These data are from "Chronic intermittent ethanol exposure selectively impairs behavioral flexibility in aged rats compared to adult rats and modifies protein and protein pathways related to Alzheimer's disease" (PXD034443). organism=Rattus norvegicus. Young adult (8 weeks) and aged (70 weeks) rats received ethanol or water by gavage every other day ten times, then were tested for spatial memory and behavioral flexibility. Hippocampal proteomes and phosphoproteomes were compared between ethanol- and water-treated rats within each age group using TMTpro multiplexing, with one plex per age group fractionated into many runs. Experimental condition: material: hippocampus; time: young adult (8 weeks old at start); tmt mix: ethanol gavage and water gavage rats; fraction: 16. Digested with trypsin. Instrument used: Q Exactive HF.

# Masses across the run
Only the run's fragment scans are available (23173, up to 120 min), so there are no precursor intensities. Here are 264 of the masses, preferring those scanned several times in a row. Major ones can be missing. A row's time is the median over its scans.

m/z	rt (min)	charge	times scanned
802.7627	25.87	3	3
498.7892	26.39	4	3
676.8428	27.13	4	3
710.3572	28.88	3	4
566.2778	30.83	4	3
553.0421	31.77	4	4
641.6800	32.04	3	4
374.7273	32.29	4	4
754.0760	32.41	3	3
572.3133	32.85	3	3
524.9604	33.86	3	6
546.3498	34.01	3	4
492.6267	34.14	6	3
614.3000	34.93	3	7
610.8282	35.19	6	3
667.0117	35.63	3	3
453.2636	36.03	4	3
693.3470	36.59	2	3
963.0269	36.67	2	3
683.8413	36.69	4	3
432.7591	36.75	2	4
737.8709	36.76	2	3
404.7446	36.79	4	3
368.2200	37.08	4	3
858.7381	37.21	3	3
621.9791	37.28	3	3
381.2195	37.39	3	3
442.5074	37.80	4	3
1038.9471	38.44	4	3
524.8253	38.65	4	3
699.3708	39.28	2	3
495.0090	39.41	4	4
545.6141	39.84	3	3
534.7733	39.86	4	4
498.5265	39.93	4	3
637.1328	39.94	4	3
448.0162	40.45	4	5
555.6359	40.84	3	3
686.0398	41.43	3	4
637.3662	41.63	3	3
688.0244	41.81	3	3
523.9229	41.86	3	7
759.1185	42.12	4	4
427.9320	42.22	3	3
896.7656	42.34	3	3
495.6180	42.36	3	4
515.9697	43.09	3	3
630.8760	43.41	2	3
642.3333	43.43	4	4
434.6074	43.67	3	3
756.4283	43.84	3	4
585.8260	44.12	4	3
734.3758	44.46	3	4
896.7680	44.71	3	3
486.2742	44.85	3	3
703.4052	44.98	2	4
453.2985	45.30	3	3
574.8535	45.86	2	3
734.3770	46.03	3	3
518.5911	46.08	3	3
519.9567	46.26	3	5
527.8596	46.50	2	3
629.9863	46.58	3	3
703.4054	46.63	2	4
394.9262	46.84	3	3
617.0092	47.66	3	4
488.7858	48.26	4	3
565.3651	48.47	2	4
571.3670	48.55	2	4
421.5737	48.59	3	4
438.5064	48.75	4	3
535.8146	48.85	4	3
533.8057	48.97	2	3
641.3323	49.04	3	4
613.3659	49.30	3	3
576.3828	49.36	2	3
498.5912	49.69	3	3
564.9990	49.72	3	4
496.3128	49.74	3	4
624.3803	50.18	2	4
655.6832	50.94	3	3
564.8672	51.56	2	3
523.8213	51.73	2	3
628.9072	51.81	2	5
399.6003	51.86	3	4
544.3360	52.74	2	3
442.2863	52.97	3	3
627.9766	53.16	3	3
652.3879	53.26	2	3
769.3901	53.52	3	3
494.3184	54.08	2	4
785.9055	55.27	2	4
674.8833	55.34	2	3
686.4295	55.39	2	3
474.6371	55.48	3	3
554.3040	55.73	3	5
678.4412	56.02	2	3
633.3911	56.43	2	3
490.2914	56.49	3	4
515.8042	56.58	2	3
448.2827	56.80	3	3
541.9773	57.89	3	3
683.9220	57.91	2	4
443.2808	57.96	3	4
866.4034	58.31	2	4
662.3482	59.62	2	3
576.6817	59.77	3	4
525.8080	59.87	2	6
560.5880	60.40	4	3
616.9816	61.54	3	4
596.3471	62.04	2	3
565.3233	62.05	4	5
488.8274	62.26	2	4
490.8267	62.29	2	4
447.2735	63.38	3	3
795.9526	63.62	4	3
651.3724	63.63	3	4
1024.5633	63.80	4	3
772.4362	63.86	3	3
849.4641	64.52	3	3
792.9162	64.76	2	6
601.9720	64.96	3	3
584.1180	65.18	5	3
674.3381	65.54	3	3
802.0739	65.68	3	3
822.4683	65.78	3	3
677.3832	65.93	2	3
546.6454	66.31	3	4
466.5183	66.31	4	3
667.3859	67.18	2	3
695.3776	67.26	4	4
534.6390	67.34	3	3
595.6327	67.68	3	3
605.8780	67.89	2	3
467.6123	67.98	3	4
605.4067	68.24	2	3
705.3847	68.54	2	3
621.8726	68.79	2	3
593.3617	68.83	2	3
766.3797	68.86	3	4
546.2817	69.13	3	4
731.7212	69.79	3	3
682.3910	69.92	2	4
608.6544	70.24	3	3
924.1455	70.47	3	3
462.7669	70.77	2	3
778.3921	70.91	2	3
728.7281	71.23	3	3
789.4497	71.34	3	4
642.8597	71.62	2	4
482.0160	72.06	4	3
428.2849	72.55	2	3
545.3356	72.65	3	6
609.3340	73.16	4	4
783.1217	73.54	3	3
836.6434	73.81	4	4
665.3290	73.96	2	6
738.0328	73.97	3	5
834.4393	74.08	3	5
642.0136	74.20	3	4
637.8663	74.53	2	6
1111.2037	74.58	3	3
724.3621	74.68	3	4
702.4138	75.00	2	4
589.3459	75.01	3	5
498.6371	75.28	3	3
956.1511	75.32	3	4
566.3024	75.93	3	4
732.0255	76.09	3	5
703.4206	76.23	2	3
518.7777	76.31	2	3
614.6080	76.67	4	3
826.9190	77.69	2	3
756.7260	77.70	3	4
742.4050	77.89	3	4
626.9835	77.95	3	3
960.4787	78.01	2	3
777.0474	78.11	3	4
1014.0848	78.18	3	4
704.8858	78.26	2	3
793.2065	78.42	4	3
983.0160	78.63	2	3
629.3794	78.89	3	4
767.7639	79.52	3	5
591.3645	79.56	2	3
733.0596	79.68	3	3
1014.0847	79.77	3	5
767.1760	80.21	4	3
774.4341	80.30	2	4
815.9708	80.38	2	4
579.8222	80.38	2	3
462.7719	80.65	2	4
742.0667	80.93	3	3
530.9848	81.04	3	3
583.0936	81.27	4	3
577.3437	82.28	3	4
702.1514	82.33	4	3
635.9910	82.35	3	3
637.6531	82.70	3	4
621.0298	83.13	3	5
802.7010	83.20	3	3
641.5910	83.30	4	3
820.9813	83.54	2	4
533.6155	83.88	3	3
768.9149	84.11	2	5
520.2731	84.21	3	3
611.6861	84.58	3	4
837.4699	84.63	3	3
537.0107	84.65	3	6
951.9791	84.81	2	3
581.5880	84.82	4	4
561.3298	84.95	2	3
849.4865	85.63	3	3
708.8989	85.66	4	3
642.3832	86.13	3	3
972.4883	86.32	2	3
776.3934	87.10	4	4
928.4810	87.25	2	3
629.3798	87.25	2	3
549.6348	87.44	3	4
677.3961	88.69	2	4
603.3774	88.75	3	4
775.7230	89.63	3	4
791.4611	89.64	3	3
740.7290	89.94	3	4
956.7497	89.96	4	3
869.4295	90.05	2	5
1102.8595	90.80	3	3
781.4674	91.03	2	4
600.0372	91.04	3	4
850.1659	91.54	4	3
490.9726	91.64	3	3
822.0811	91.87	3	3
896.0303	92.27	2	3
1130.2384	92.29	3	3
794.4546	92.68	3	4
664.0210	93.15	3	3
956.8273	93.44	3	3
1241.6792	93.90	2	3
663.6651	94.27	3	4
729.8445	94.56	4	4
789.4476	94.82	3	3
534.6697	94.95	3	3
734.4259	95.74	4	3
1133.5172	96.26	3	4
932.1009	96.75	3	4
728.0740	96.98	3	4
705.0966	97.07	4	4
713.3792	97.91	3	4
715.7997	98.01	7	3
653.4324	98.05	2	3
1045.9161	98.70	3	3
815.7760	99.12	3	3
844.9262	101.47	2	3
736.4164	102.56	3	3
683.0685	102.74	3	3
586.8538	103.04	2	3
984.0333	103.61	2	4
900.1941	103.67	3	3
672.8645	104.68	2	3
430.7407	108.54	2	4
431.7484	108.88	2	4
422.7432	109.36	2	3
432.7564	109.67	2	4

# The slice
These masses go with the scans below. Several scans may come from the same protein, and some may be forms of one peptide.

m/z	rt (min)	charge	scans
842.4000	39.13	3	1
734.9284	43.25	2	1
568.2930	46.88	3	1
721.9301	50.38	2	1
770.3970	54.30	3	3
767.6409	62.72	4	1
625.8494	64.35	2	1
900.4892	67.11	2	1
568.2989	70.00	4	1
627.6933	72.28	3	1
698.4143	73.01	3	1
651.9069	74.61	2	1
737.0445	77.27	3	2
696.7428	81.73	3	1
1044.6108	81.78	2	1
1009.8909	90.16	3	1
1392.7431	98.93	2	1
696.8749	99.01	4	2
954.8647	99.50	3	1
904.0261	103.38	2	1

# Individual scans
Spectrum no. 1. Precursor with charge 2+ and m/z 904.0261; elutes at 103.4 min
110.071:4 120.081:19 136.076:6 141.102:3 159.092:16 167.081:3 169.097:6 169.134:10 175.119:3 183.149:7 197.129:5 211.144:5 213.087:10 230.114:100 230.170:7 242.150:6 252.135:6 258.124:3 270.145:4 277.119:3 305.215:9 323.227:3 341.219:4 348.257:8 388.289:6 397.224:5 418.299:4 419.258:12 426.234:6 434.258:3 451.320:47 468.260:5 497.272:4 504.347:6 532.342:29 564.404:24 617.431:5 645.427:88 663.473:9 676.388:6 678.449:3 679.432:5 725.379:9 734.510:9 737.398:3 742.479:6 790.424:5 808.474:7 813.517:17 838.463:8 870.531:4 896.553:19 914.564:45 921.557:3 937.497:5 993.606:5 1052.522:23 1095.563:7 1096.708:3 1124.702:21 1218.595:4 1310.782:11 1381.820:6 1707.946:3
Leading candidate: [TMTpro]-NILPATPIWAPVPN [99%]
Fragment assignments:
- 230.114: y2+
- 645.427: b3+
- 914.564: b6+
- 532.342: b2+
- 1124.702: b8+
- 896.553: b6-H2O+
- 813.517: b5+
- 159.092: Imm-W
- 419.258: b1+
- 1310.782: b9+
- 169.134: int PV-CO
- 213.087: y2-NH3+
- 305.215: cleaved tag
- 183.149: int LP-CO
- 426.234: y4+
- 504.347: a2+
- 252.135: int PAT-H2O
- 169.097: int PA
- 1381.820: b10+
- 742.479: b4+
- 211.144: int LP
- 197.129: int PV
- 468.260: int PIWA
- 397.224: int PIW
- 617.431: a3+
- 993.606: b7-H2O+
- 270.145: int PAT
- 497.272: y5+
- 258.124: int WA
- 1096.708: a8+
- 141.102: int PA-CO

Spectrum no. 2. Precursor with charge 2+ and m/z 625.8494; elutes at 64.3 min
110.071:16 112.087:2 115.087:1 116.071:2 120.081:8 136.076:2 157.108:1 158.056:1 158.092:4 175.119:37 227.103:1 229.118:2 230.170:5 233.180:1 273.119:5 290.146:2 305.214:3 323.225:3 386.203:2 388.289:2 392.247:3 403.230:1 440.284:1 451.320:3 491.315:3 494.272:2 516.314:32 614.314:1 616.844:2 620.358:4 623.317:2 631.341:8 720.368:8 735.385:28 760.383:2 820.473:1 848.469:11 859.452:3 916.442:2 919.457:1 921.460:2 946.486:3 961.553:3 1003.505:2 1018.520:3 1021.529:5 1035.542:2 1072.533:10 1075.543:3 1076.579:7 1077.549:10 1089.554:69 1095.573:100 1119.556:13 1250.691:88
Leading candidate: [TMTpro]-SVEDLLDR [99%]
Fragment assignments:
- 1250.691: precursor+
- 175.119: y1+
- 516.314: y4+
- 735.385: b4+
- 848.469: b5+
- 631.341: y5+
- 1076.579: b7+
- 273.119: y2-NH3+
- 620.358: b3+
- 158.092: y1-NH3+
- 392.247: b1+
- 961.553: b6+
- 305.214: cleaved tag
- 491.315: b2+
- 859.452: y7+
- 386.203: y3-NH3+
- 290.146: y2+
- 112.087: Imm-R-NH3
- 760.383: y6+
- 616.844: precursor-H2O++
- 820.473: a5+
- 403.230: y3+
- 614.314: y5-NH3+
- 157.108: y1-H2O+

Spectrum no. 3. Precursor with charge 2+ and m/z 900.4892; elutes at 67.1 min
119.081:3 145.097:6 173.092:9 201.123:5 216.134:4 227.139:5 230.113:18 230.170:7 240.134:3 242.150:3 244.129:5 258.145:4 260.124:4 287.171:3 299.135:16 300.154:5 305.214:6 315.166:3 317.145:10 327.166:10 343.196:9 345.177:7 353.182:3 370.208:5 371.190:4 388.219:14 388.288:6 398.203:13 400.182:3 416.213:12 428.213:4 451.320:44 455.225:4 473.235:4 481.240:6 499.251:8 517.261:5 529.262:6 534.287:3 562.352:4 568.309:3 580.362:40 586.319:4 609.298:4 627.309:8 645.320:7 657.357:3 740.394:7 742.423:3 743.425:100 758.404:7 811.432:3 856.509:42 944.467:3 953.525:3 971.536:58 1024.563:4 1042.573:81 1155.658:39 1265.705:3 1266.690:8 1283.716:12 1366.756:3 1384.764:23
Leading candidate: TASGVTQLADIYEK[TMTpro] [99%]
Fragment assignments:
- 743.425: y3+
- 1042.573: y6+
- 971.536: y5+
- 451.320: y1+
- 856.509: y4+
- 580.362: y2+
- 1155.658: y7+
- 1384.764: y9+
- 230.113: int TQ
- 299.135: b4-H2O+
- 388.219: a5+
- 398.203: b5-H2O+
- 416.213: b5+
- 1283.716: y8+
- 317.145: b4+
- 343.196: int TQL
- 173.092: b2+
- 499.251: b6-H2O+
- 627.309: b7-H2O+
- 1266.690: y8-NH3+
- 758.404: b8+
- 645.320: b7+
- 345.177: int SGVT
- 740.394: b8-H2O+
- 305.214: cleaved tag
- 145.097: a2+
- 244.129: int SGV
- 517.261: b6+
- 300.154: int LAD
- 201.123: int VT
- 562.352: y2-H2O+
- 258.145: int GVT
- 428.213: int QLAD
- 1024.563: y6-H2O+
- 260.124: b3+
- 944.467: b10+
- 742.423: y10++
- 242.150: int QL
- 1366.756: y9-H2O+
- 953.525: y5-H2O+
- 315.166: int ASGV
- 811.432: b9-H2O+
- 1265.705: y8-H2O+
- 240.134: int GVT-H2O

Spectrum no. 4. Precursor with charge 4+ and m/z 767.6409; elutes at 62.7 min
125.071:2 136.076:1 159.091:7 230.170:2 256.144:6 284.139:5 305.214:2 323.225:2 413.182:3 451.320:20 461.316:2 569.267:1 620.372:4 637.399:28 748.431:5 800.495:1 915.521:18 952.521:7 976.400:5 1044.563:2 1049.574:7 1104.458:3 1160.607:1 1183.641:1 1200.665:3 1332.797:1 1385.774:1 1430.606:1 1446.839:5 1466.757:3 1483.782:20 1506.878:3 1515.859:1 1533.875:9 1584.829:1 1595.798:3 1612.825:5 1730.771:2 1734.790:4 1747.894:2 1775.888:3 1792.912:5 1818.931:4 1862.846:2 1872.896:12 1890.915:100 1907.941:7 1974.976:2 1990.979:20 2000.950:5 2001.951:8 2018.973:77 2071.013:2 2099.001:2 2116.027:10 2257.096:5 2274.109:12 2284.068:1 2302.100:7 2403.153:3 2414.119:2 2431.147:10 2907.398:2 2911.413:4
Leading candidate: [TMTpro]-RPLEDERPADEYDQPWEWK[TMTpro] [99%]
Fragment assignments:
- 1890.915: b13+
- 2018.973: b14+
- 637.399: y2+
- 451.320: y1+
- 1990.979: a14+
- 1483.782: b10+
- 915.521: b5+
- 1872.896: b13-H2O+
- 2274.109: a16+
- 2116.027: b15+
- 2431.147: b17+
- 2001.951: b14-NH3+
- 159.091: Imm-W
- 1049.574: y5+
- 2302.100: b16+
- 952.521: y4+
- 256.144: int PW-CO
- 1612.825: b11+
- 284.139: int PW
- 748.431: y3-H2O+
- 2000.950: b14-H2O+
- 620.372: y2-NH3+
- 1595.798: b11-NH3+
- 1775.888: b12+
- 1466.757: b10-NH3+
- 2403.153: a17+
- 413.182: int PWE
- 1200.665: b7+
- 2099.001: b15-NH3+
- 2414.119: b17-NH3+
- 461.316: b1+
- 1747.894: a12+
- 305.214: cleaved tag
- 1044.563: b6+
- 800.495: b4+
- 1584.829: a11+
- 136.076: Imm-Y
- 1183.641: b7-NH3+
- 1160.607: y6-NH3+

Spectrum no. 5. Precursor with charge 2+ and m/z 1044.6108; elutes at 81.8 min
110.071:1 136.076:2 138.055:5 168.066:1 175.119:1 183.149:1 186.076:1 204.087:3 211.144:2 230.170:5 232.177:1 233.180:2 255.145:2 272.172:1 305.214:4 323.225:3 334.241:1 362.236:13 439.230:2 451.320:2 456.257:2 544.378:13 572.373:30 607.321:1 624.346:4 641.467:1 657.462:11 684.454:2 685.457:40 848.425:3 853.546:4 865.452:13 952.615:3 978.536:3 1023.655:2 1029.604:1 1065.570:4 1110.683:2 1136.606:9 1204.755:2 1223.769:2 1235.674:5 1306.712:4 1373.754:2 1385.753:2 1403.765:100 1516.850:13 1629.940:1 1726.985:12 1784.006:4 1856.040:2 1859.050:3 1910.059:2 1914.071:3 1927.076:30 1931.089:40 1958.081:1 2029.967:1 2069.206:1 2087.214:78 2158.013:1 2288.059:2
Leading candidate: [TMTpro]-GPIIPAVASLPGSPAPSPR [99%]
Fragment assignments:
- 1403.765: y15+
- 685.457: b4+
- 572.373: b3+
- 865.452: y9+
- 362.236: b1+
- 1516.850: y16+
- 544.378: a3+
- 1726.985: y18+
- 657.462: a4+
- 1136.606: y12+
- 1235.674: y13+
- 1065.570: y11+
- 305.214: cleaved tag
- 853.546: b6+
- 1306.712: y14+
- 624.346: y6+
- 848.425: y9-NH3+
- 978.536: y10+
- 952.615: b7+
- 1223.769: b10+
- 1385.753: y15-H2O+
- 456.257: y4+
- 1110.683: b9+
- 1023.655: b8+
- 255.145: y2-NH3+
- 211.144: int PI
- 439.230: y4-NH3+
- 175.119: y1+
- 183.149: int PI-CO
- 1629.940: y17+
- 334.241: a1+
- 607.321: y6-NH3+
- 272.172: y2+

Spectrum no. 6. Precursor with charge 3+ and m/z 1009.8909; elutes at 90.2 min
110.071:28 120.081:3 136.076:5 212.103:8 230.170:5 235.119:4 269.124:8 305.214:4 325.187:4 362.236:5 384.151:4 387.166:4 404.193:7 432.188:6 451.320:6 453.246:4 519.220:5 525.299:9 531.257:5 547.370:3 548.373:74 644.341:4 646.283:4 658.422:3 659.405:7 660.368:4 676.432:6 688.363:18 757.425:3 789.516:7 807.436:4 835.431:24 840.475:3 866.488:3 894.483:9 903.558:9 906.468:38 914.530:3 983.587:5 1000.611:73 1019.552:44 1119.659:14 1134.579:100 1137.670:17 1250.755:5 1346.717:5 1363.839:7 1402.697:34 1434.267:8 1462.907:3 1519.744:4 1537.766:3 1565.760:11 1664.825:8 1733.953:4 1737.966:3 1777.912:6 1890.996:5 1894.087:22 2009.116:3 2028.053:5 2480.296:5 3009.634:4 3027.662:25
Leading candidate: [TMTpro]-GYYFAIDPNGYVLLHPNLQPK[TMTpro] [99%]
Fragment assignments:
- 1134.579: b7+
- 548.373: y2+
- 1000.611: y6+
- 1019.552: b6+
- 906.468: b5+
- 1402.697: b10+
- 110.071: Imm-H
- 3027.662: precursor+
- 835.431: b4+
- 1894.087: y14+
- 688.363: b3+
- 1137.670: y7+
- 1565.760: b11+
- 525.299: b2+
- 903.558: y5+
- 212.103: int PN
- 1664.825: b12+
- 269.124: int PNG
- 659.405: y3-NH3+
- 789.516: y4+
- 1363.839: y9+
- 676.432: y3+
- 1777.912: b13+
- 451.320: y1+
- 432.188: int PNGY
- 2480.296: b19+
- 2028.053: b15+
- 136.076: Imm-Y
- 1250.755: y8+
- 983.587: y6-NH3+
- 362.236: b1+
- 531.257: int PNGYV
- 1890.996: b14+
- 644.341: int PNGYVL
- 807.436: a4+
- 660.368: a3+
- 305.214: cleaved tag
- 325.187: int PNL
- 453.246: int PNLQ
- 384.151: int DPNG
- 235.119: int HP
- 2009.116: y15+
- 1537.766: a11+
- 658.422: y3-H2O+
- 120.081: Imm-F
- 1462.907: y10+

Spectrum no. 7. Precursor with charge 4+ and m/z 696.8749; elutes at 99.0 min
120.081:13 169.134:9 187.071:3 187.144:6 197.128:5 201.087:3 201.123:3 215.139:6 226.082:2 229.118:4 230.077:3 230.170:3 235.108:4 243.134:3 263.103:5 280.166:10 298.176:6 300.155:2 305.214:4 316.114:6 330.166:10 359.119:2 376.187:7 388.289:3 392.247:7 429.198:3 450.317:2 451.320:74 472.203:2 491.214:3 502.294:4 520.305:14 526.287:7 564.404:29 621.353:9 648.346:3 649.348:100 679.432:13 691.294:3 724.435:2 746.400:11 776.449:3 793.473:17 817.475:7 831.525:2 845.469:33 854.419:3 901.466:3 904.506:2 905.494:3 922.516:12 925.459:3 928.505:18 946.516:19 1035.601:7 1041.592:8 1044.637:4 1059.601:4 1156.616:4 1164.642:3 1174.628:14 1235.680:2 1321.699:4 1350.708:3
Leading candidate: [TMTpro]-SQEPVTLDFLDAELENDIK[TMTpro] [99%]
Fragment assignments:
- 649.348: b3+
- 451.320: y1+
- 845.469: b5+
- 564.404: y2+
- 946.516: b6+
- 928.505: b6-H2O+
- 793.473: y4+
- 520.305: b2+
- 1174.628: b8+
- 120.081: Imm-F
- 679.432: y3+
- 922.516: y5+
- 746.400: b4+
- 330.166: int TLD
- 280.166: int PVT-H2O
- 169.134: int PV-CO
- 621.353: a3+
- 1041.592: b7-H2O+
- 376.187: int LDF
- 1035.601: y6+
- 392.247: b1+
- 526.287: int PVTLD
- 817.475: a5+
- 187.144: int TL-CO
- 298.176: int PVT
- 215.139: int TL
- 316.114: int DAE
- 197.128: int PV
- 263.103: int DF
- 1321.699: b9+
- 502.294: b2-H2O+
- 235.108: int DF-CO
- 305.214: cleaved tag
- 1059.601: b7+
- 1156.616: b8-H2O+
- 229.118: int LD
- 1164.642: y7+
- 429.198: int LDAE
- 905.494: y5-NH3+
- 491.214: int DFLD
- 776.449: y4-NH3+
- 243.134: int EL
- 201.123: int VT
- 201.087: int AE
- 1350.708: y9+
- 230.077: int ND
- 187.071: int DA
- 472.203: int LEND
- 904.506: y5-H2O+
- 359.119: int END
- 1235.680: y8+
- 300.155: int LDA

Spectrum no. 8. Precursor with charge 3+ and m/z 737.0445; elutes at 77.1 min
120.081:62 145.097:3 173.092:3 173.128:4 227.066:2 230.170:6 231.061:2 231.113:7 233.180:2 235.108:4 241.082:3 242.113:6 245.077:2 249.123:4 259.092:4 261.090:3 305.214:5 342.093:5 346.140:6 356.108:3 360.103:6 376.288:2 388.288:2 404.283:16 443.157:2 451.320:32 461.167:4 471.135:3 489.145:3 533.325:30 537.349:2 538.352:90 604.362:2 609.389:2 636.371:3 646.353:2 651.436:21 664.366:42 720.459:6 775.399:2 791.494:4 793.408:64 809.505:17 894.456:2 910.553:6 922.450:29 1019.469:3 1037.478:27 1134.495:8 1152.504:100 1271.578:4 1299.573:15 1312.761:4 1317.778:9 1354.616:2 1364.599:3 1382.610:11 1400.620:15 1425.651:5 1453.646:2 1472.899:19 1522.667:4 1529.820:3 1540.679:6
Leading candidate: [TMTpro]-VEMEEDDFTASLSK[TMTpro] [99%]
Fragment assignments:
- 1152.504: b7+
- 538.352: y2+
- 793.408: b4+
- 120.081: Imm-F
- 664.366: b3+
- 451.320: y1+
- 533.325: b2+
- 922.450: b5+
- 1037.478: b6+
- 651.436: y3+
- 809.505: y5+
- 404.283: b1+
- 1299.573: b8+
- 1400.620: b9+
- 1382.610: b9-H2O+
- 1134.495: b7-H2O+
- 231.113: int FT-H2O
- 1540.679: b11-H2O+
- 910.553: y6+
- 360.103: int EDD
- 720.459: y4-H2O+
- 342.093: int EDD-H2O
- 305.214: cleaved tag
- 1271.578: a8+
- 791.494: y5-H2O+
- 259.092: int EE
- 249.123: int FT
- 636.371: a3+
- 261.090: int EM
- 145.097: int TA-CO
- 241.082: int EE-H2O
- 489.145: int EEDD
- 1019.469: b6-H2O+
- 173.092: int TA
- 227.066: int ED-H2O
- 231.061: int DD
- 376.288: a1+
- 245.077: int ED
- 894.456: a5+
- 646.353: b3-H2O+
- 775.399: b4-H2O+
- 1453.646: b10-H2O+

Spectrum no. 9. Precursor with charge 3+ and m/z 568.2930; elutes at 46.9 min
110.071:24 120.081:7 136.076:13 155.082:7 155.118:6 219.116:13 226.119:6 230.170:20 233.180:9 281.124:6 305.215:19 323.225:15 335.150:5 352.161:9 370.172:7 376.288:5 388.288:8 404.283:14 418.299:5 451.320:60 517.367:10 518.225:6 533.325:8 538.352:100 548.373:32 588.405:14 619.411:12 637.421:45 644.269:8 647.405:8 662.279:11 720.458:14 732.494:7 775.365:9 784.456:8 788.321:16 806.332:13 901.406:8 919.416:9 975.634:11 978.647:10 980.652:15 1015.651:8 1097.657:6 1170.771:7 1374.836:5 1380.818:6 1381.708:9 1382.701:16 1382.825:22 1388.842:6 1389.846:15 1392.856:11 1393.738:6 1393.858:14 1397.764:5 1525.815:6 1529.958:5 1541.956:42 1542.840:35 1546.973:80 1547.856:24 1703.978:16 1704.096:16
Leading candidate: SGPGAYESGIM[Oxidation]VSK[TMTpro] [99%]
Fragment assignments:
- 538.352: y2+
- 451.320: y1+
- 637.421: y3+
- 305.215: cleaved tag
- 788.321: b9-H2O+
- 720.458: y4-CH4SO+
- 136.076: Imm-Y
- 806.332: b9+
- 619.411: y3-H2O+
- 662.279: b7+
- 919.416: b10+
- 352.161: b5-H2O+
- 901.406: b10-H2O+
- 644.269: b7-H2O+
- 784.456: y4+
- 370.172: b5+
- 281.124: b4-H2O+
- 226.119: int PGA
- 518.225: int PGAYE
- 1397.764: y11-CH4SO+

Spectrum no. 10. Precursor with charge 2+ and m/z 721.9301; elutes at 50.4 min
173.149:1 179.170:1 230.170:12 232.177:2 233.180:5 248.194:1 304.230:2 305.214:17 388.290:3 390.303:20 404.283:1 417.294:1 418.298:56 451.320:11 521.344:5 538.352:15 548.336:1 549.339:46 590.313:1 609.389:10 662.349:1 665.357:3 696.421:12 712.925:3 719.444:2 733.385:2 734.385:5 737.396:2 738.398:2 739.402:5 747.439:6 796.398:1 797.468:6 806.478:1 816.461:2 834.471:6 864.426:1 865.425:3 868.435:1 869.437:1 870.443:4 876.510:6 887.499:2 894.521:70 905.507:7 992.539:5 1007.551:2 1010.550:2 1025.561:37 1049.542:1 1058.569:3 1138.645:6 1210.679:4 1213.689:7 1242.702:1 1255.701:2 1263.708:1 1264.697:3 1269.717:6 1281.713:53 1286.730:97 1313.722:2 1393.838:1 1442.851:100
Leading candidate: [TMTpro]-IMPTSASK[TMTpro] [99%]
Fragment assignments:
- 1442.851: precursor+
- 894.521: y6+
- 418.298: b1+
- 549.339: b2+
- 1025.561: y7+
- 390.303: a1+
- 305.214: cleaved tag
- 538.352: y2+
- 696.421: y4+
- 451.320: y1+
- 609.389: y3+
- 905.507: b6+
- 797.468: y5+
- 876.510: y6-H2O+
- 834.471: b5+
- 747.439: b4+
- 521.344: a2+
- 992.539: b7+
- 712.925: precursor-H2O++
- 1007.551: y7-H2O+
- 816.461: b5-H2O+
- 887.499: b6-H2O+
- 719.444: a4+
- 806.478: a5+

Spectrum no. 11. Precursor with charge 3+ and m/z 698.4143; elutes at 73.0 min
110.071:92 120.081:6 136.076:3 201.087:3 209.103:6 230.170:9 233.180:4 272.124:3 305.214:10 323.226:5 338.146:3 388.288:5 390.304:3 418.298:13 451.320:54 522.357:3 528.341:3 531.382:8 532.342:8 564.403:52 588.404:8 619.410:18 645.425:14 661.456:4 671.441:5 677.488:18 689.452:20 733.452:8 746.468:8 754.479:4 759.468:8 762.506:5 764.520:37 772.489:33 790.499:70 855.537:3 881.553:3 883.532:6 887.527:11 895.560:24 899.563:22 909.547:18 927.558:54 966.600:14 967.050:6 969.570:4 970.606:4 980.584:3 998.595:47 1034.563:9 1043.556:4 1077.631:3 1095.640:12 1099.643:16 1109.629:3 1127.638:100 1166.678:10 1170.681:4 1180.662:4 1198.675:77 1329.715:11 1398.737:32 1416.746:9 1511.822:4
Leading candidate: [TMTpro]-LLGTTHAEAMSILK[TMTpro] [99%]
Fragment assignments:
- 1127.638: b8+
- 110.071: Imm-H
- 1198.675: b9+
- 790.499: b5+
- 451.320: y1+
- 927.558: b6+
- 564.403: y2+
- 998.595: b7+
- 764.520: y4+
- 772.489: b5-H2O+
- 1398.737: b11-H2O+
- 895.560: y5+
- 899.563: a6+
- 689.452: b4+
- 909.547: b6-H2O+
- 677.488: y3+
- 1099.643: a8+
- 966.600: y6+
- 418.298: b1+
- 1095.640: y7+
- 1329.715: b10+
- 1166.678: y8+
- 305.214: cleaved tag
- 1416.746: b11+
- 531.382: b2+
- 588.404: b3+
- 209.103: int HA
- 762.506: a5+
- 671.441: b4-H2O+
- 970.606: a7+
- 1511.822: b12-H2O+
- 1180.662: b9-H2O+
- 1170.681: a9+
- 661.456: a4+
- 338.146: int HAE
- 1109.629: b8-H2O+
- 390.304: a1+
- 980.584: b7-H2O+
- 1077.631: y7-H2O+
- 272.124: int AEA
- 201.087: int AE

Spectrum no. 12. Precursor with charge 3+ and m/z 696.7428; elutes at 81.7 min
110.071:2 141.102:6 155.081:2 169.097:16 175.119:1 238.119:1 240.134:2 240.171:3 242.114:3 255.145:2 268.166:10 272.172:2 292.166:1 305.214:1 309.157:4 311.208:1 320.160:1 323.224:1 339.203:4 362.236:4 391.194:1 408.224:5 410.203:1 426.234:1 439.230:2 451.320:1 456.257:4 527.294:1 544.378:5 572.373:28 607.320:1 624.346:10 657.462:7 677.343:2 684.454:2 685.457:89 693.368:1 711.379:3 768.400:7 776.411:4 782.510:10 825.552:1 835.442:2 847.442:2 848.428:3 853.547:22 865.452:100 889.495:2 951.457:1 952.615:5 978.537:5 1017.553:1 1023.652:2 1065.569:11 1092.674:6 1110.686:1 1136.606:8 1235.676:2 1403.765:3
Same neutral mass as scan 5, at another charge and at about the same time. Recurring here: scan 5's y4+, y6+, y9+, y10+, y11+, y12+, y13+ and y15+.
Leading candidate: [TMTpro]-GPIIPAVASLPGSPAPSPR [99%]
Fragment assignments:
- 865.452: y9+
- 685.457: b4+
- 572.373: b3+
- 853.547: b6+
- 169.097: int PA
- 1065.569: y11+
- 624.346: y6+
- 268.166: int PAV
- 782.510: b5+
- 1136.606: y12+
- 657.462: a4+
- 768.400: y8+
- 1092.674: b9-H2O+
- 141.102: int PA-CO
- 952.615: b7+
- 544.378: a3+
- 978.537: y10+
- 456.257: y4+
- 339.203: int PAVA
- 362.236: b1+
- 711.379: y7+
- 848.428: y9-NH3+
- 242.114: int PGS
- 1403.765: y15+
- 255.145: y2-NH3+
- 155.081: int PG
- 1235.676: y13+
- 439.230: y4-NH3+
- 847.442: y9-H2O+
- 272.172: y2+
- 1023.652: b8+
- 1110.686: b9+
- 426.234: int PAVAS
- 410.203: int PGSPA
- 693.368: y7-H2O+
- 175.119: y1+
- 825.552: a6+
- 607.320: y6-NH3+
- 305.214: cleaved tag
- 527.294: y5+

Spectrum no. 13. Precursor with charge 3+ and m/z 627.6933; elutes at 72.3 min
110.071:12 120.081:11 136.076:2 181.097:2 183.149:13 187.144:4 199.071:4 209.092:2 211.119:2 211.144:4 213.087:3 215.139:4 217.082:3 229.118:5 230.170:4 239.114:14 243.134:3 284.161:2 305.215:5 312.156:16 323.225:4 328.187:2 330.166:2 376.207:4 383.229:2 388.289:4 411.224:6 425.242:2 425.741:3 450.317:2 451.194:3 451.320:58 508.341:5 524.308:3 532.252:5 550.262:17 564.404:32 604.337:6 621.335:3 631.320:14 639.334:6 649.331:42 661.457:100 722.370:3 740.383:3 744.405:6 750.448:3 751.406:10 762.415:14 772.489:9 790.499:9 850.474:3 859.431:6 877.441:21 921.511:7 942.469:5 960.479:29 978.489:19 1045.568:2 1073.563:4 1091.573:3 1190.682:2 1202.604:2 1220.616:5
Leading candidate: HTPDVVLDTLEPLK[TMTpro] [99%]
Fragment assignments:
- 661.457: y3+
- 451.320: y1+
- 649.331: b6+
- 564.404: y2+
- 960.479: b9-H2O+
- 877.441: b8+
- 978.489: b9+
- 550.262: b5+
- 312.156: int PDV
- 762.415: b7+
- 239.114: b2+
- 631.320: b6-H2O+
- 183.149: int PL-CO
- 110.071: Imm-H
- 772.489: y4-H2O+
- 790.499: y4+
- 859.431: b8-H2O+
- 411.224: int PDVV
- 744.405: b7-H2O+
- 639.334: int PDVVLD
- 229.118: int LD
- 305.215: cleaved tag
- 532.252: b5-H2O+
- 1220.616: b11+
- 187.144: int TL-CO
- 1073.563: b10-H2O+
- 211.144: int PL
- 199.071: int DT-H2O
- 215.139: int TL
- 1091.573: b10+
- 524.308: int PDVVL
- 213.087: int PD
- 243.134: int LE
- 451.194: b4+
- 621.335: a6+
- 217.082: int DT
- 1202.604: b11-H2O+
- 211.119: a2+
- 330.166: int LDT
- 328.187: int VLD

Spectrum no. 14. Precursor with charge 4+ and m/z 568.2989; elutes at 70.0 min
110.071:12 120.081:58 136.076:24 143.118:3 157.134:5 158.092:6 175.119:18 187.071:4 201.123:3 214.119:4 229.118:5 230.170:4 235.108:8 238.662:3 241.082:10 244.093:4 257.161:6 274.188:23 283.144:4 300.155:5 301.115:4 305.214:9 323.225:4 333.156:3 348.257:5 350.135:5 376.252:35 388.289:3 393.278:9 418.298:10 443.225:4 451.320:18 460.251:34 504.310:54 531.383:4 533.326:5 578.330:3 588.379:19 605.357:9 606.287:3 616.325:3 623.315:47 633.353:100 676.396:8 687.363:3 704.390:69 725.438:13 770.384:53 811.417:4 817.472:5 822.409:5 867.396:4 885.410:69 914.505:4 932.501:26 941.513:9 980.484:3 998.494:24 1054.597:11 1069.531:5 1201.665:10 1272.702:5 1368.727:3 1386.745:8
Leading candidate: VNEGLEEINAFLTDHHK[TMTpro] [99%]
Fragment assignments:
- 120.081: Imm-F
- 588.379: y2+
- 451.320: y1+
- 725.438: y3+
- 110.071: Imm-H
- 1054.597: y6+
- 1201.665: y7+
- 941.513: y5+
- 305.214: cleaved tag
- 1386.745: y9+
- 300.155: int EGL
- 1272.702: y8+
- 214.119: b2+
- 301.115: int NEG
- 1368.727: y9-H2O+
- 333.156: int NAF

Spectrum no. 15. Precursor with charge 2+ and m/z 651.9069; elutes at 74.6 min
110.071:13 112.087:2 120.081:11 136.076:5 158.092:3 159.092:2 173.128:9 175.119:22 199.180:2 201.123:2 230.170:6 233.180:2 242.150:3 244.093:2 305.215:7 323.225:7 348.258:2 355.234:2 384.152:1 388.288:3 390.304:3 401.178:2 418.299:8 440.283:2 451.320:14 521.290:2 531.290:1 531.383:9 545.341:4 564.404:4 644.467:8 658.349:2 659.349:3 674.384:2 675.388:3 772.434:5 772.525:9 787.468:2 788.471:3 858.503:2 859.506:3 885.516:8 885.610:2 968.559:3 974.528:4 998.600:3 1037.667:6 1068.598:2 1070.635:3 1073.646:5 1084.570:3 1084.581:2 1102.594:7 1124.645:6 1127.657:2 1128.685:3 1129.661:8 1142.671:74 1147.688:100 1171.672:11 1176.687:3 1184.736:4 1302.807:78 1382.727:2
Leading candidate: [TMTpro]-LLLQLQDR [99%]
Fragment assignments:
- 1302.807: precursor+
- 175.119: y1+
- 772.525: b4+
- 531.383: b2+
- 418.299: b1+
- 885.516: y7+
- 644.467: b3+
- 305.215: cleaved tag
- 772.434: y6+
- 390.304: a1+
- 659.349: y5+
- 158.092: y1-NH3+
- 885.610: b5+
- 401.178: y3-NH3+
- 112.087: Imm-R-NH3
- 531.290: y4+

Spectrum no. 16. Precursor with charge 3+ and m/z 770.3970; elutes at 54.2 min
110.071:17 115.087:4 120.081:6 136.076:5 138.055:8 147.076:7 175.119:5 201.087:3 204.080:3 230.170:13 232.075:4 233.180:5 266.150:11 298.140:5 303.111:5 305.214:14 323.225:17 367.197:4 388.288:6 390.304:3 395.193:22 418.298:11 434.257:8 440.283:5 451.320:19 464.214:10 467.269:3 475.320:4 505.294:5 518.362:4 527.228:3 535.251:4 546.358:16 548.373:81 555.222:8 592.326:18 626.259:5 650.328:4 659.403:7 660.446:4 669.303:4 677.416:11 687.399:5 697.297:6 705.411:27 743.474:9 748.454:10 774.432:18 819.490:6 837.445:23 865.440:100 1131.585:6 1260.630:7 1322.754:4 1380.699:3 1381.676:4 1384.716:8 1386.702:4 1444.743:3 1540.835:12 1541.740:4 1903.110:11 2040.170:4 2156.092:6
Leading candidate: [TMTpro]-EASLC[Carbamidomethyl]PPAEC[Carbamidomethyl]AAAEPK[TMTpro] [99%]
Fragment assignments:
- 865.440: b5+
- 548.373: y2+
- 705.411: b4+
- 837.445: a5+
- 395.193: int PPAE
- 451.320: y1+
- 592.326: b3+
- 305.214: cleaved tag
- 677.416: y3+
- 266.150: int PPA
- 748.454: y4+
- 555.222: int PPAEC[Carbamidomethyl]
- 434.257: b1+
- 659.403: y3-H2O+
- 819.490: y5+
- 505.294: b2+
- 687.399: b4-H2O+
- 626.259: int PPAEC[Carbamidomethyl]A
- 298.140: int PAE
- 303.111: int C[Carbamidomethyl]AA
- 232.075: int C[Carbamidomethyl]A
- 1444.743: y11+
- 204.080: int C[Carbamidomethyl]A-CO
- 201.087: int AE

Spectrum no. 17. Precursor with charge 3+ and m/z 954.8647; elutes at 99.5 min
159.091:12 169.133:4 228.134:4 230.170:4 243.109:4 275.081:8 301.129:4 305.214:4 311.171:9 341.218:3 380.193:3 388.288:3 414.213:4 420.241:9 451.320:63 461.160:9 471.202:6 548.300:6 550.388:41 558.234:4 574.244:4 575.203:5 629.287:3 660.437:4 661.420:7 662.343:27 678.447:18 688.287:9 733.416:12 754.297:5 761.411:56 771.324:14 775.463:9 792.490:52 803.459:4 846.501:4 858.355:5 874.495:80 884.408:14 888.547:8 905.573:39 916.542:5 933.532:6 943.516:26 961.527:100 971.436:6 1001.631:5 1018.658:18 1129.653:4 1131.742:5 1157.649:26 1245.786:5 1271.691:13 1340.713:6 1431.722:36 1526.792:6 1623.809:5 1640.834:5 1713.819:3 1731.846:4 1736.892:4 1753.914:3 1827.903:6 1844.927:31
Leading candidate: [TMTpro]-DQNVLSPVNC[Carbamidomethyl]WNLLLNQVK[TMTpro] [99%]
Fragment assignments:
- 961.527: b6+
- 874.495: b5+
- 451.320: y1+
- 761.411: b4+
- 792.490: y4+
- 550.388: y2+
- 905.573: y5+
- 1431.722: b10+
- 1844.927: b13+
- 662.343: b3+
- 1157.649: b8+
- 943.516: b6-H2O+
- 1018.658: y6+
- 678.447: y3+
- 771.324: int PVNC[Carbamidomethyl]WN
- 1271.691: b9+
- 733.416: a4+
- 159.091: Imm-W
- 775.463: y4-NH3+
- 461.160: int NC[Carbamidomethyl]W
- 420.241: b1+
- 311.171: int PVN
- 888.547: y5-NH3+
- 275.081: int NC[Carbamidomethyl]
- 661.420: y3-NH3+
- 471.202: int PVNC[Carbamidomethyl]
- 933.532: a6+
- 548.300: b2+
- 1827.903: b13-NH3+
- 575.203: int NC[Carbamidomethyl]WN
- 1131.742: y7+
- 1001.631: y6-NH3+
- 1245.786: y8+
- 305.214: cleaved tag
- 846.501: a5+
- 1129.653: a8+
- 574.244: int C[Carbamidomethyl]WNL
- 228.134: int NL
- 243.109: int QN
- 414.213: int WNL
- 301.129: int WN
- 1731.846: b12+
- 660.437: y3-H2O+
- 341.218: int NLL
- 1713.819: b12-H2O+

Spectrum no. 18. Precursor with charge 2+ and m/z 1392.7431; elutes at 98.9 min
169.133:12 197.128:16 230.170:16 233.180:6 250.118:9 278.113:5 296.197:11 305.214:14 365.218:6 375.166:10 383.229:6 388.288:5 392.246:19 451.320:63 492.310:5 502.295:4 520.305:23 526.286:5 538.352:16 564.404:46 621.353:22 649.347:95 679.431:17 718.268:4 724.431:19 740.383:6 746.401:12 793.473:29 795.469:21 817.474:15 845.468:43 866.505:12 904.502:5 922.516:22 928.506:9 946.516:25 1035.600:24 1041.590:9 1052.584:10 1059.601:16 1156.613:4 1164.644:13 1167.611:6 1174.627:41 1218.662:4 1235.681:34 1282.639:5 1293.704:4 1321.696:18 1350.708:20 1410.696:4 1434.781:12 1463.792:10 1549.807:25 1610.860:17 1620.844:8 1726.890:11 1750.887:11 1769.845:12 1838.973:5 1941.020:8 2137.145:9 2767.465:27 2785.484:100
Same neutral mass as scan 7, in a different charge state and at about the same time. The peaks in common include scan 7's y2+, y3+, y4+, y5+, y6+, y7+, y8+ and y9+.
Leading candidate: [TMTpro]-SQEPVTLDFLDAELENDIK[TMTpro] [99%]
Fragment assignments:
- 649.347: b3+
- 451.320: y1+
- 564.404: y2+
- 845.468: b5+
- 1174.627: b8+
- 1235.681: y8+
- 793.473: y4+
- 946.516: b6+
- 1549.807: b11+
- 1035.600: y6+
- 520.305: b2+
- 621.353: a3+
- 922.516: y5+
- 1350.708: y9+
- 392.246: b1+
- 1321.696: b9+
- 1610.860: y11+
- 679.431: y3+
- 1059.601: b7+
- 197.128: int PV
- 817.474: a5+
- 305.214: cleaved tag
- 1164.644: y7+
- 746.401: b4+
- 169.133: int PV-CO
- 1434.781: b10+
- 1463.792: y10+
- 1041.590: b7-H2O+
- 928.506: b6-H2O+
- 1620.844: b12+
- 1838.973: y13+
- 904.502: y5-H2O+
- 526.286: int PVTLD
- 492.310: a2+
- 502.295: b2-H2O+
- 1293.704: a9+
- 1218.662: y8-NH3+
- 1156.613: b8-H2O+

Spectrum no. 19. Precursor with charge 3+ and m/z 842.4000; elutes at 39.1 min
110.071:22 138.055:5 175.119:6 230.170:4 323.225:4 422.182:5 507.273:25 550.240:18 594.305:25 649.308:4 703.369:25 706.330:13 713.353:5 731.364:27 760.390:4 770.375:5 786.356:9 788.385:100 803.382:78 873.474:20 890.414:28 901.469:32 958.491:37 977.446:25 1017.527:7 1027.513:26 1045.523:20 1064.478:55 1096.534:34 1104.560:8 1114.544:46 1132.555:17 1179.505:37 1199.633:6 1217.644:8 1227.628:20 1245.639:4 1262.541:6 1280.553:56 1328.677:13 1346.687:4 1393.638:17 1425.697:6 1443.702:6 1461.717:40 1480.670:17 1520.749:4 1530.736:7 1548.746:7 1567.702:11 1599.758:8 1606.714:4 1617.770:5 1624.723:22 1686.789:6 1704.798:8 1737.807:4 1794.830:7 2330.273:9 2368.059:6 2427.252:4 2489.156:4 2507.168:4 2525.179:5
Leading candidate: [TMTpro]-SDSHGLGSSLTDSSSPGVGASC[Carbamidomethyl]R [99%]
Fragment assignments:
- 788.385: b5+
- 803.382: y8+
- 1280.553: y13+
- 1064.478: y11+
- 1114.544: b9-H2O+
- 1461.717: b12+
- 1179.505: y12+
- 958.491: b7+
- 901.469: b6+
- 890.414: y9+
- 731.364: b4+
- 1027.513: b8-H2O+
- 594.305: b3+
- 703.369: a4+
- 507.273: b2+
- 977.446: y10+
- 1624.723: y17+
- 110.071: Imm-H
- 873.474: a6+
- 1227.628: b10-H2O+
- 1045.523: b8+
- 550.240: y5+
- 1132.555: b9+
- 1480.670: y15+
- 1393.638: y14+
- 1328.677: b11-H2O+
- 706.330: y7+
- 1567.702: y16+
- 786.356: y8-NH3+
- 1217.644: a10+
- 1104.560: a9+
- 1704.798: b15-H2O+
- 1530.736: b13-H2O+
- 1794.830: y19+
- 1548.746: b13+
- 1017.527: a8+
- 1443.702: b12-H2O+
- 1262.541: y13-H2O+
- 175.119: y1+
- 2525.179: precursor+
- 1617.770: b14-H2O+
- 713.353: b4-H2O+
- 770.375: b5-H2O+
- 422.182: y3+
- 1606.714: y17-H2O+
- 1245.639: b10+
- 649.308: y6+
- 1346.687: b11+
- 760.390: a5+
- 1737.807: y18+
- 1520.749: a13+

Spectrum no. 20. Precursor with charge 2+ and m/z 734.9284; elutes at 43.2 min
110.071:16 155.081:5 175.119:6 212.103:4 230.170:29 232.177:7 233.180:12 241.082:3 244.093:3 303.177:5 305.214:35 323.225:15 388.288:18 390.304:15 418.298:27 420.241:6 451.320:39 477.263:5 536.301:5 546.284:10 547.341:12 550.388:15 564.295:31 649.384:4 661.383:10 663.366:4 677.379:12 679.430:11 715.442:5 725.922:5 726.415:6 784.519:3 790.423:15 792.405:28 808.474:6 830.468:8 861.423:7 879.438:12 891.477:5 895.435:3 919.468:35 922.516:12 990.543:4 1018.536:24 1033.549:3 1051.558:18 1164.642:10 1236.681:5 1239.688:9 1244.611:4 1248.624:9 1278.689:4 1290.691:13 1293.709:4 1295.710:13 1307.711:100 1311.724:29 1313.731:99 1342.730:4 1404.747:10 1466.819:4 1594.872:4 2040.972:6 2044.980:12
Leading candidate: [TMTpro]-IENEEVK[TMTpro] [99%]
Fragment assignments:
- 451.320: y1+
- 919.468: b5+
- 305.214: cleaved tag
- 418.298: b1+
- 1018.536: b6+
- 1051.558: y6+
- 790.423: b4+
- 550.388: y2+
- 390.304: a1+
- 547.341: b2+
- 922.516: y5+
- 679.430: y3+
- 661.383: b3+
- 808.474: y4+
- 726.415: precursor-NH3++
- 891.477: a5+
- 725.922: precursor-H2O++
- 990.543: a6+
- 1033.549: y6-H2O+

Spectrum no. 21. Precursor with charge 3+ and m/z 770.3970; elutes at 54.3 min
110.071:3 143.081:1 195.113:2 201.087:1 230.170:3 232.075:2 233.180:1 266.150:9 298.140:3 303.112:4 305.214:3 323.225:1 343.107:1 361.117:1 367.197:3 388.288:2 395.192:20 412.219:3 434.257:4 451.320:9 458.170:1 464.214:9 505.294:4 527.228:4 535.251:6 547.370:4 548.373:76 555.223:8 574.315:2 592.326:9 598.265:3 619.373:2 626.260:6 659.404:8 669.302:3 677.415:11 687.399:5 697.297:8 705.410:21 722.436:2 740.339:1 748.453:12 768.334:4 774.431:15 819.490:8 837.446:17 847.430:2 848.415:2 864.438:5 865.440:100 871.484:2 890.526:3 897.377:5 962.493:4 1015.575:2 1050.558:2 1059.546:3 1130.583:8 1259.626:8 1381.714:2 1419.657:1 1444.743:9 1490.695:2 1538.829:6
Same precursor as scan 16 and at about the same time. Shared peaks include that scan's b4+, b5+, y1+, y2+, y3+, y4+, y5+ and y11+.
Leading candidate: [TMTpro]-EASLC[Carbamidomethyl]PPAEC[Carbamidomethyl]AAAEPK[TMTpro] [99%]
Fragment assignments:
- 865.440: b5+
- 548.373: y2+
- 705.410: b4+
- 395.192: int PPAE
- 837.446: a5+
- 748.453: y4+
- 677.415: y3+
- 592.326: b3+
- 1444.743: y11+
- 451.320: y1+
- 266.150: int PPA
- 659.404: y3-H2O+
- 1259.626: b9+
- 555.223: int PPAEC[Carbamidomethyl]
- 819.490: y5+
- 1130.583: b8+
- 626.260: int PPAEC[Carbamidomethyl]A
- 687.399: b4-H2O+
- 434.257: b1+
- 303.112: int C[Carbamidomethyl]AA
- 962.493: b6+
- 505.294: b2+
- 1059.546: b7+
- 305.214: cleaved tag
- 890.526: y6+
- 298.140: int PAE
- 1050.558: y7+
- 232.075: int C[Carbamidomethyl]A
- 847.430: b5-H2O+
- 574.315: b3-H2O+
- 195.113: int PP
- 1490.695: b11+
- 143.081: int AA
- 1419.657: b10+
- 343.107: int AEC[Carbamidomethyl]-H2O
- 458.170: int PAEC[Carbamidomethyl]
- 361.117: int AEC[Carbamidomethyl]
- 201.087: int AE

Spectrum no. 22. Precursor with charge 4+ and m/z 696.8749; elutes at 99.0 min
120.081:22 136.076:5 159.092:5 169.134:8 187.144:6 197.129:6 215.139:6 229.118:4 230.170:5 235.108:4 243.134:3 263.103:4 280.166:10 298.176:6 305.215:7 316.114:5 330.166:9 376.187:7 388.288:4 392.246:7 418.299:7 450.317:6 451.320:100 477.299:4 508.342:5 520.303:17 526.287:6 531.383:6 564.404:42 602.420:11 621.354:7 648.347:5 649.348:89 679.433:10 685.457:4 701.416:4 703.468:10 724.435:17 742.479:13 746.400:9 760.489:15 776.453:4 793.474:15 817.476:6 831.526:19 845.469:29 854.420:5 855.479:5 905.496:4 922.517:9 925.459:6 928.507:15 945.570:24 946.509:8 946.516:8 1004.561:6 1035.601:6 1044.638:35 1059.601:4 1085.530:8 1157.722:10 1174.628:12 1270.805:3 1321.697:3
The same precursor as scan 7 and at about the same time. The peaks in common include that scan's b8+, b9+, y1+, y2+, y3+, y4+, y5+ and y6+.
Leading candidate: [TMTpro]-SQEPVTLDFLDAELENDIK[TMTpro] [99%]
Fragment assignments:
- 451.320: y1+
- 649.348: b3+
- 564.404: y2+
- 845.469: b5+
- 120.081: Imm-F
- 520.303: b2+
- 793.474: y4+
- 928.507: b6-H2O+
- 1174.628: b8+
- 280.166: int PVT-H2O
- 679.433: y3+
- 922.517: y5+
- 746.400: b4+
- 330.166: int TLD
- 946.516: b6+
- 169.134: int PV-CO
- 305.215: cleaved tag
- 621.354: a3+
- 392.246: b1+
- 376.187: int LDF
- 817.476: a5+
- 215.139: int TL
- 1035.601: y6+
- 298.176: int PVT
- 526.287: int PVTLD
- 187.144: int TL-CO
- 197.129: int PV
- 316.114: int DAE
- 776.453: y4-NH3+
- 1059.601: b7+
- 263.103: int DF
- 229.118: int LD
- 905.496: y5-NH3+
- 235.108: int DF-CO
- 1321.697: b9+
- 243.134: int EL

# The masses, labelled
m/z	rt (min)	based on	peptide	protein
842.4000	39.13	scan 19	[TMTpro]-SDSHGLGSSLTDSSSPGVGASC[Carbamidomethyl]R	Srgap2
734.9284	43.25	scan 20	[TMTpro]-IENEEVK[TMTpro]	Srgap2
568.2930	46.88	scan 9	SGPGAYESGIM[Oxidation]VSK[TMTpro]	Cacna2d1
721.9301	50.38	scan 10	[TMTpro]-IMPTSASK[TMTpro]	Vapb
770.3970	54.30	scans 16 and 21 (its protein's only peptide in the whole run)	[TMTpro]-EASLC[Carbamidomethyl]PPAEC[Carbamidomethyl]AAAEPK[TMTpro]	Custos (rests on one peptide)
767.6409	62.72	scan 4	[TMTpro]-RPLEDERPADEYDQPWEWK[TMTpro]	Shd
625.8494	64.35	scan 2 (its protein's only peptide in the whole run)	[TMTpro]-SVEDLLDR	Sash1 (rests on one peptide)
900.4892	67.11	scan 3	TASGVTQLADIYEK[TMTpro]	Cacna2d1
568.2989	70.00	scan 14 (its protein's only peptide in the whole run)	VNEGLEEINAFLTDHHK[TMTpro]	Plcxd3 (rests on one peptide)
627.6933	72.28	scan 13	HTPDVVLDTLEPLK[TMTpro]	Srgap2
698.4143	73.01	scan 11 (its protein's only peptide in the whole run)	[TMTpro]-LLGTTHAEAMSILK[TMTpro]	Grip1 (rests on one peptide)
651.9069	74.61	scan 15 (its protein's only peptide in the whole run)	[TMTpro]-LLLQLQDR	Def8 (rests on one peptide)
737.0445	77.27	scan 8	[TMTpro]-VEMEEDDFTASLSK[TMTpro]	Cacna2d1
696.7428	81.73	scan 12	[TMTpro]-GPIIPAVASLPGSPAPSPR	Fmn2
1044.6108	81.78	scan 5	[TMTpro]-GPIIPAVASLPGSPAPSPR	Fmn2
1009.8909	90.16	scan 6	[TMTpro]-GYYFAIDPNGYVLLHPNLQPK[TMTpro]	Cacna2d1
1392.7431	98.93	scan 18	[TMTpro]-SQEPVTLDFLDAELENDIK[TMTpro]	Cacna2d1
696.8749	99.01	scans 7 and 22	[TMTpro]-SQEPVTLDFLDAELENDIK[TMTpro]	Cacna2d1
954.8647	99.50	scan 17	[TMTpro]-DQNVLSPVNC[Carbamidomethyl]WNLLLNQVK[TMTpro]	Srgap2
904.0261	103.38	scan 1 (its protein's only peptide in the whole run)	[TMTpro]-NILPATPIWAPVPN	Sec24b (rests on one peptide)

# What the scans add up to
- Scans 3, 6, 7, 8, 9, 18 and 22: 5 peptides of Voltage-dependent calcium channel subunit alpha-2/delta-1 (Cacna2d1, P54290). These scans cover residues 50-63, 509-529, 533-551, 771-784 and 946-959 of its 1091 residues.
- Scans 13, 17, 19 and 20: 4 peptides of SLIT-ROBO Rho GTPase-activating protein 2 (Srgap2, D4A208). These scans cover residues 89-107, 382-388, 852-874 and 968-981 of its 1071 residues.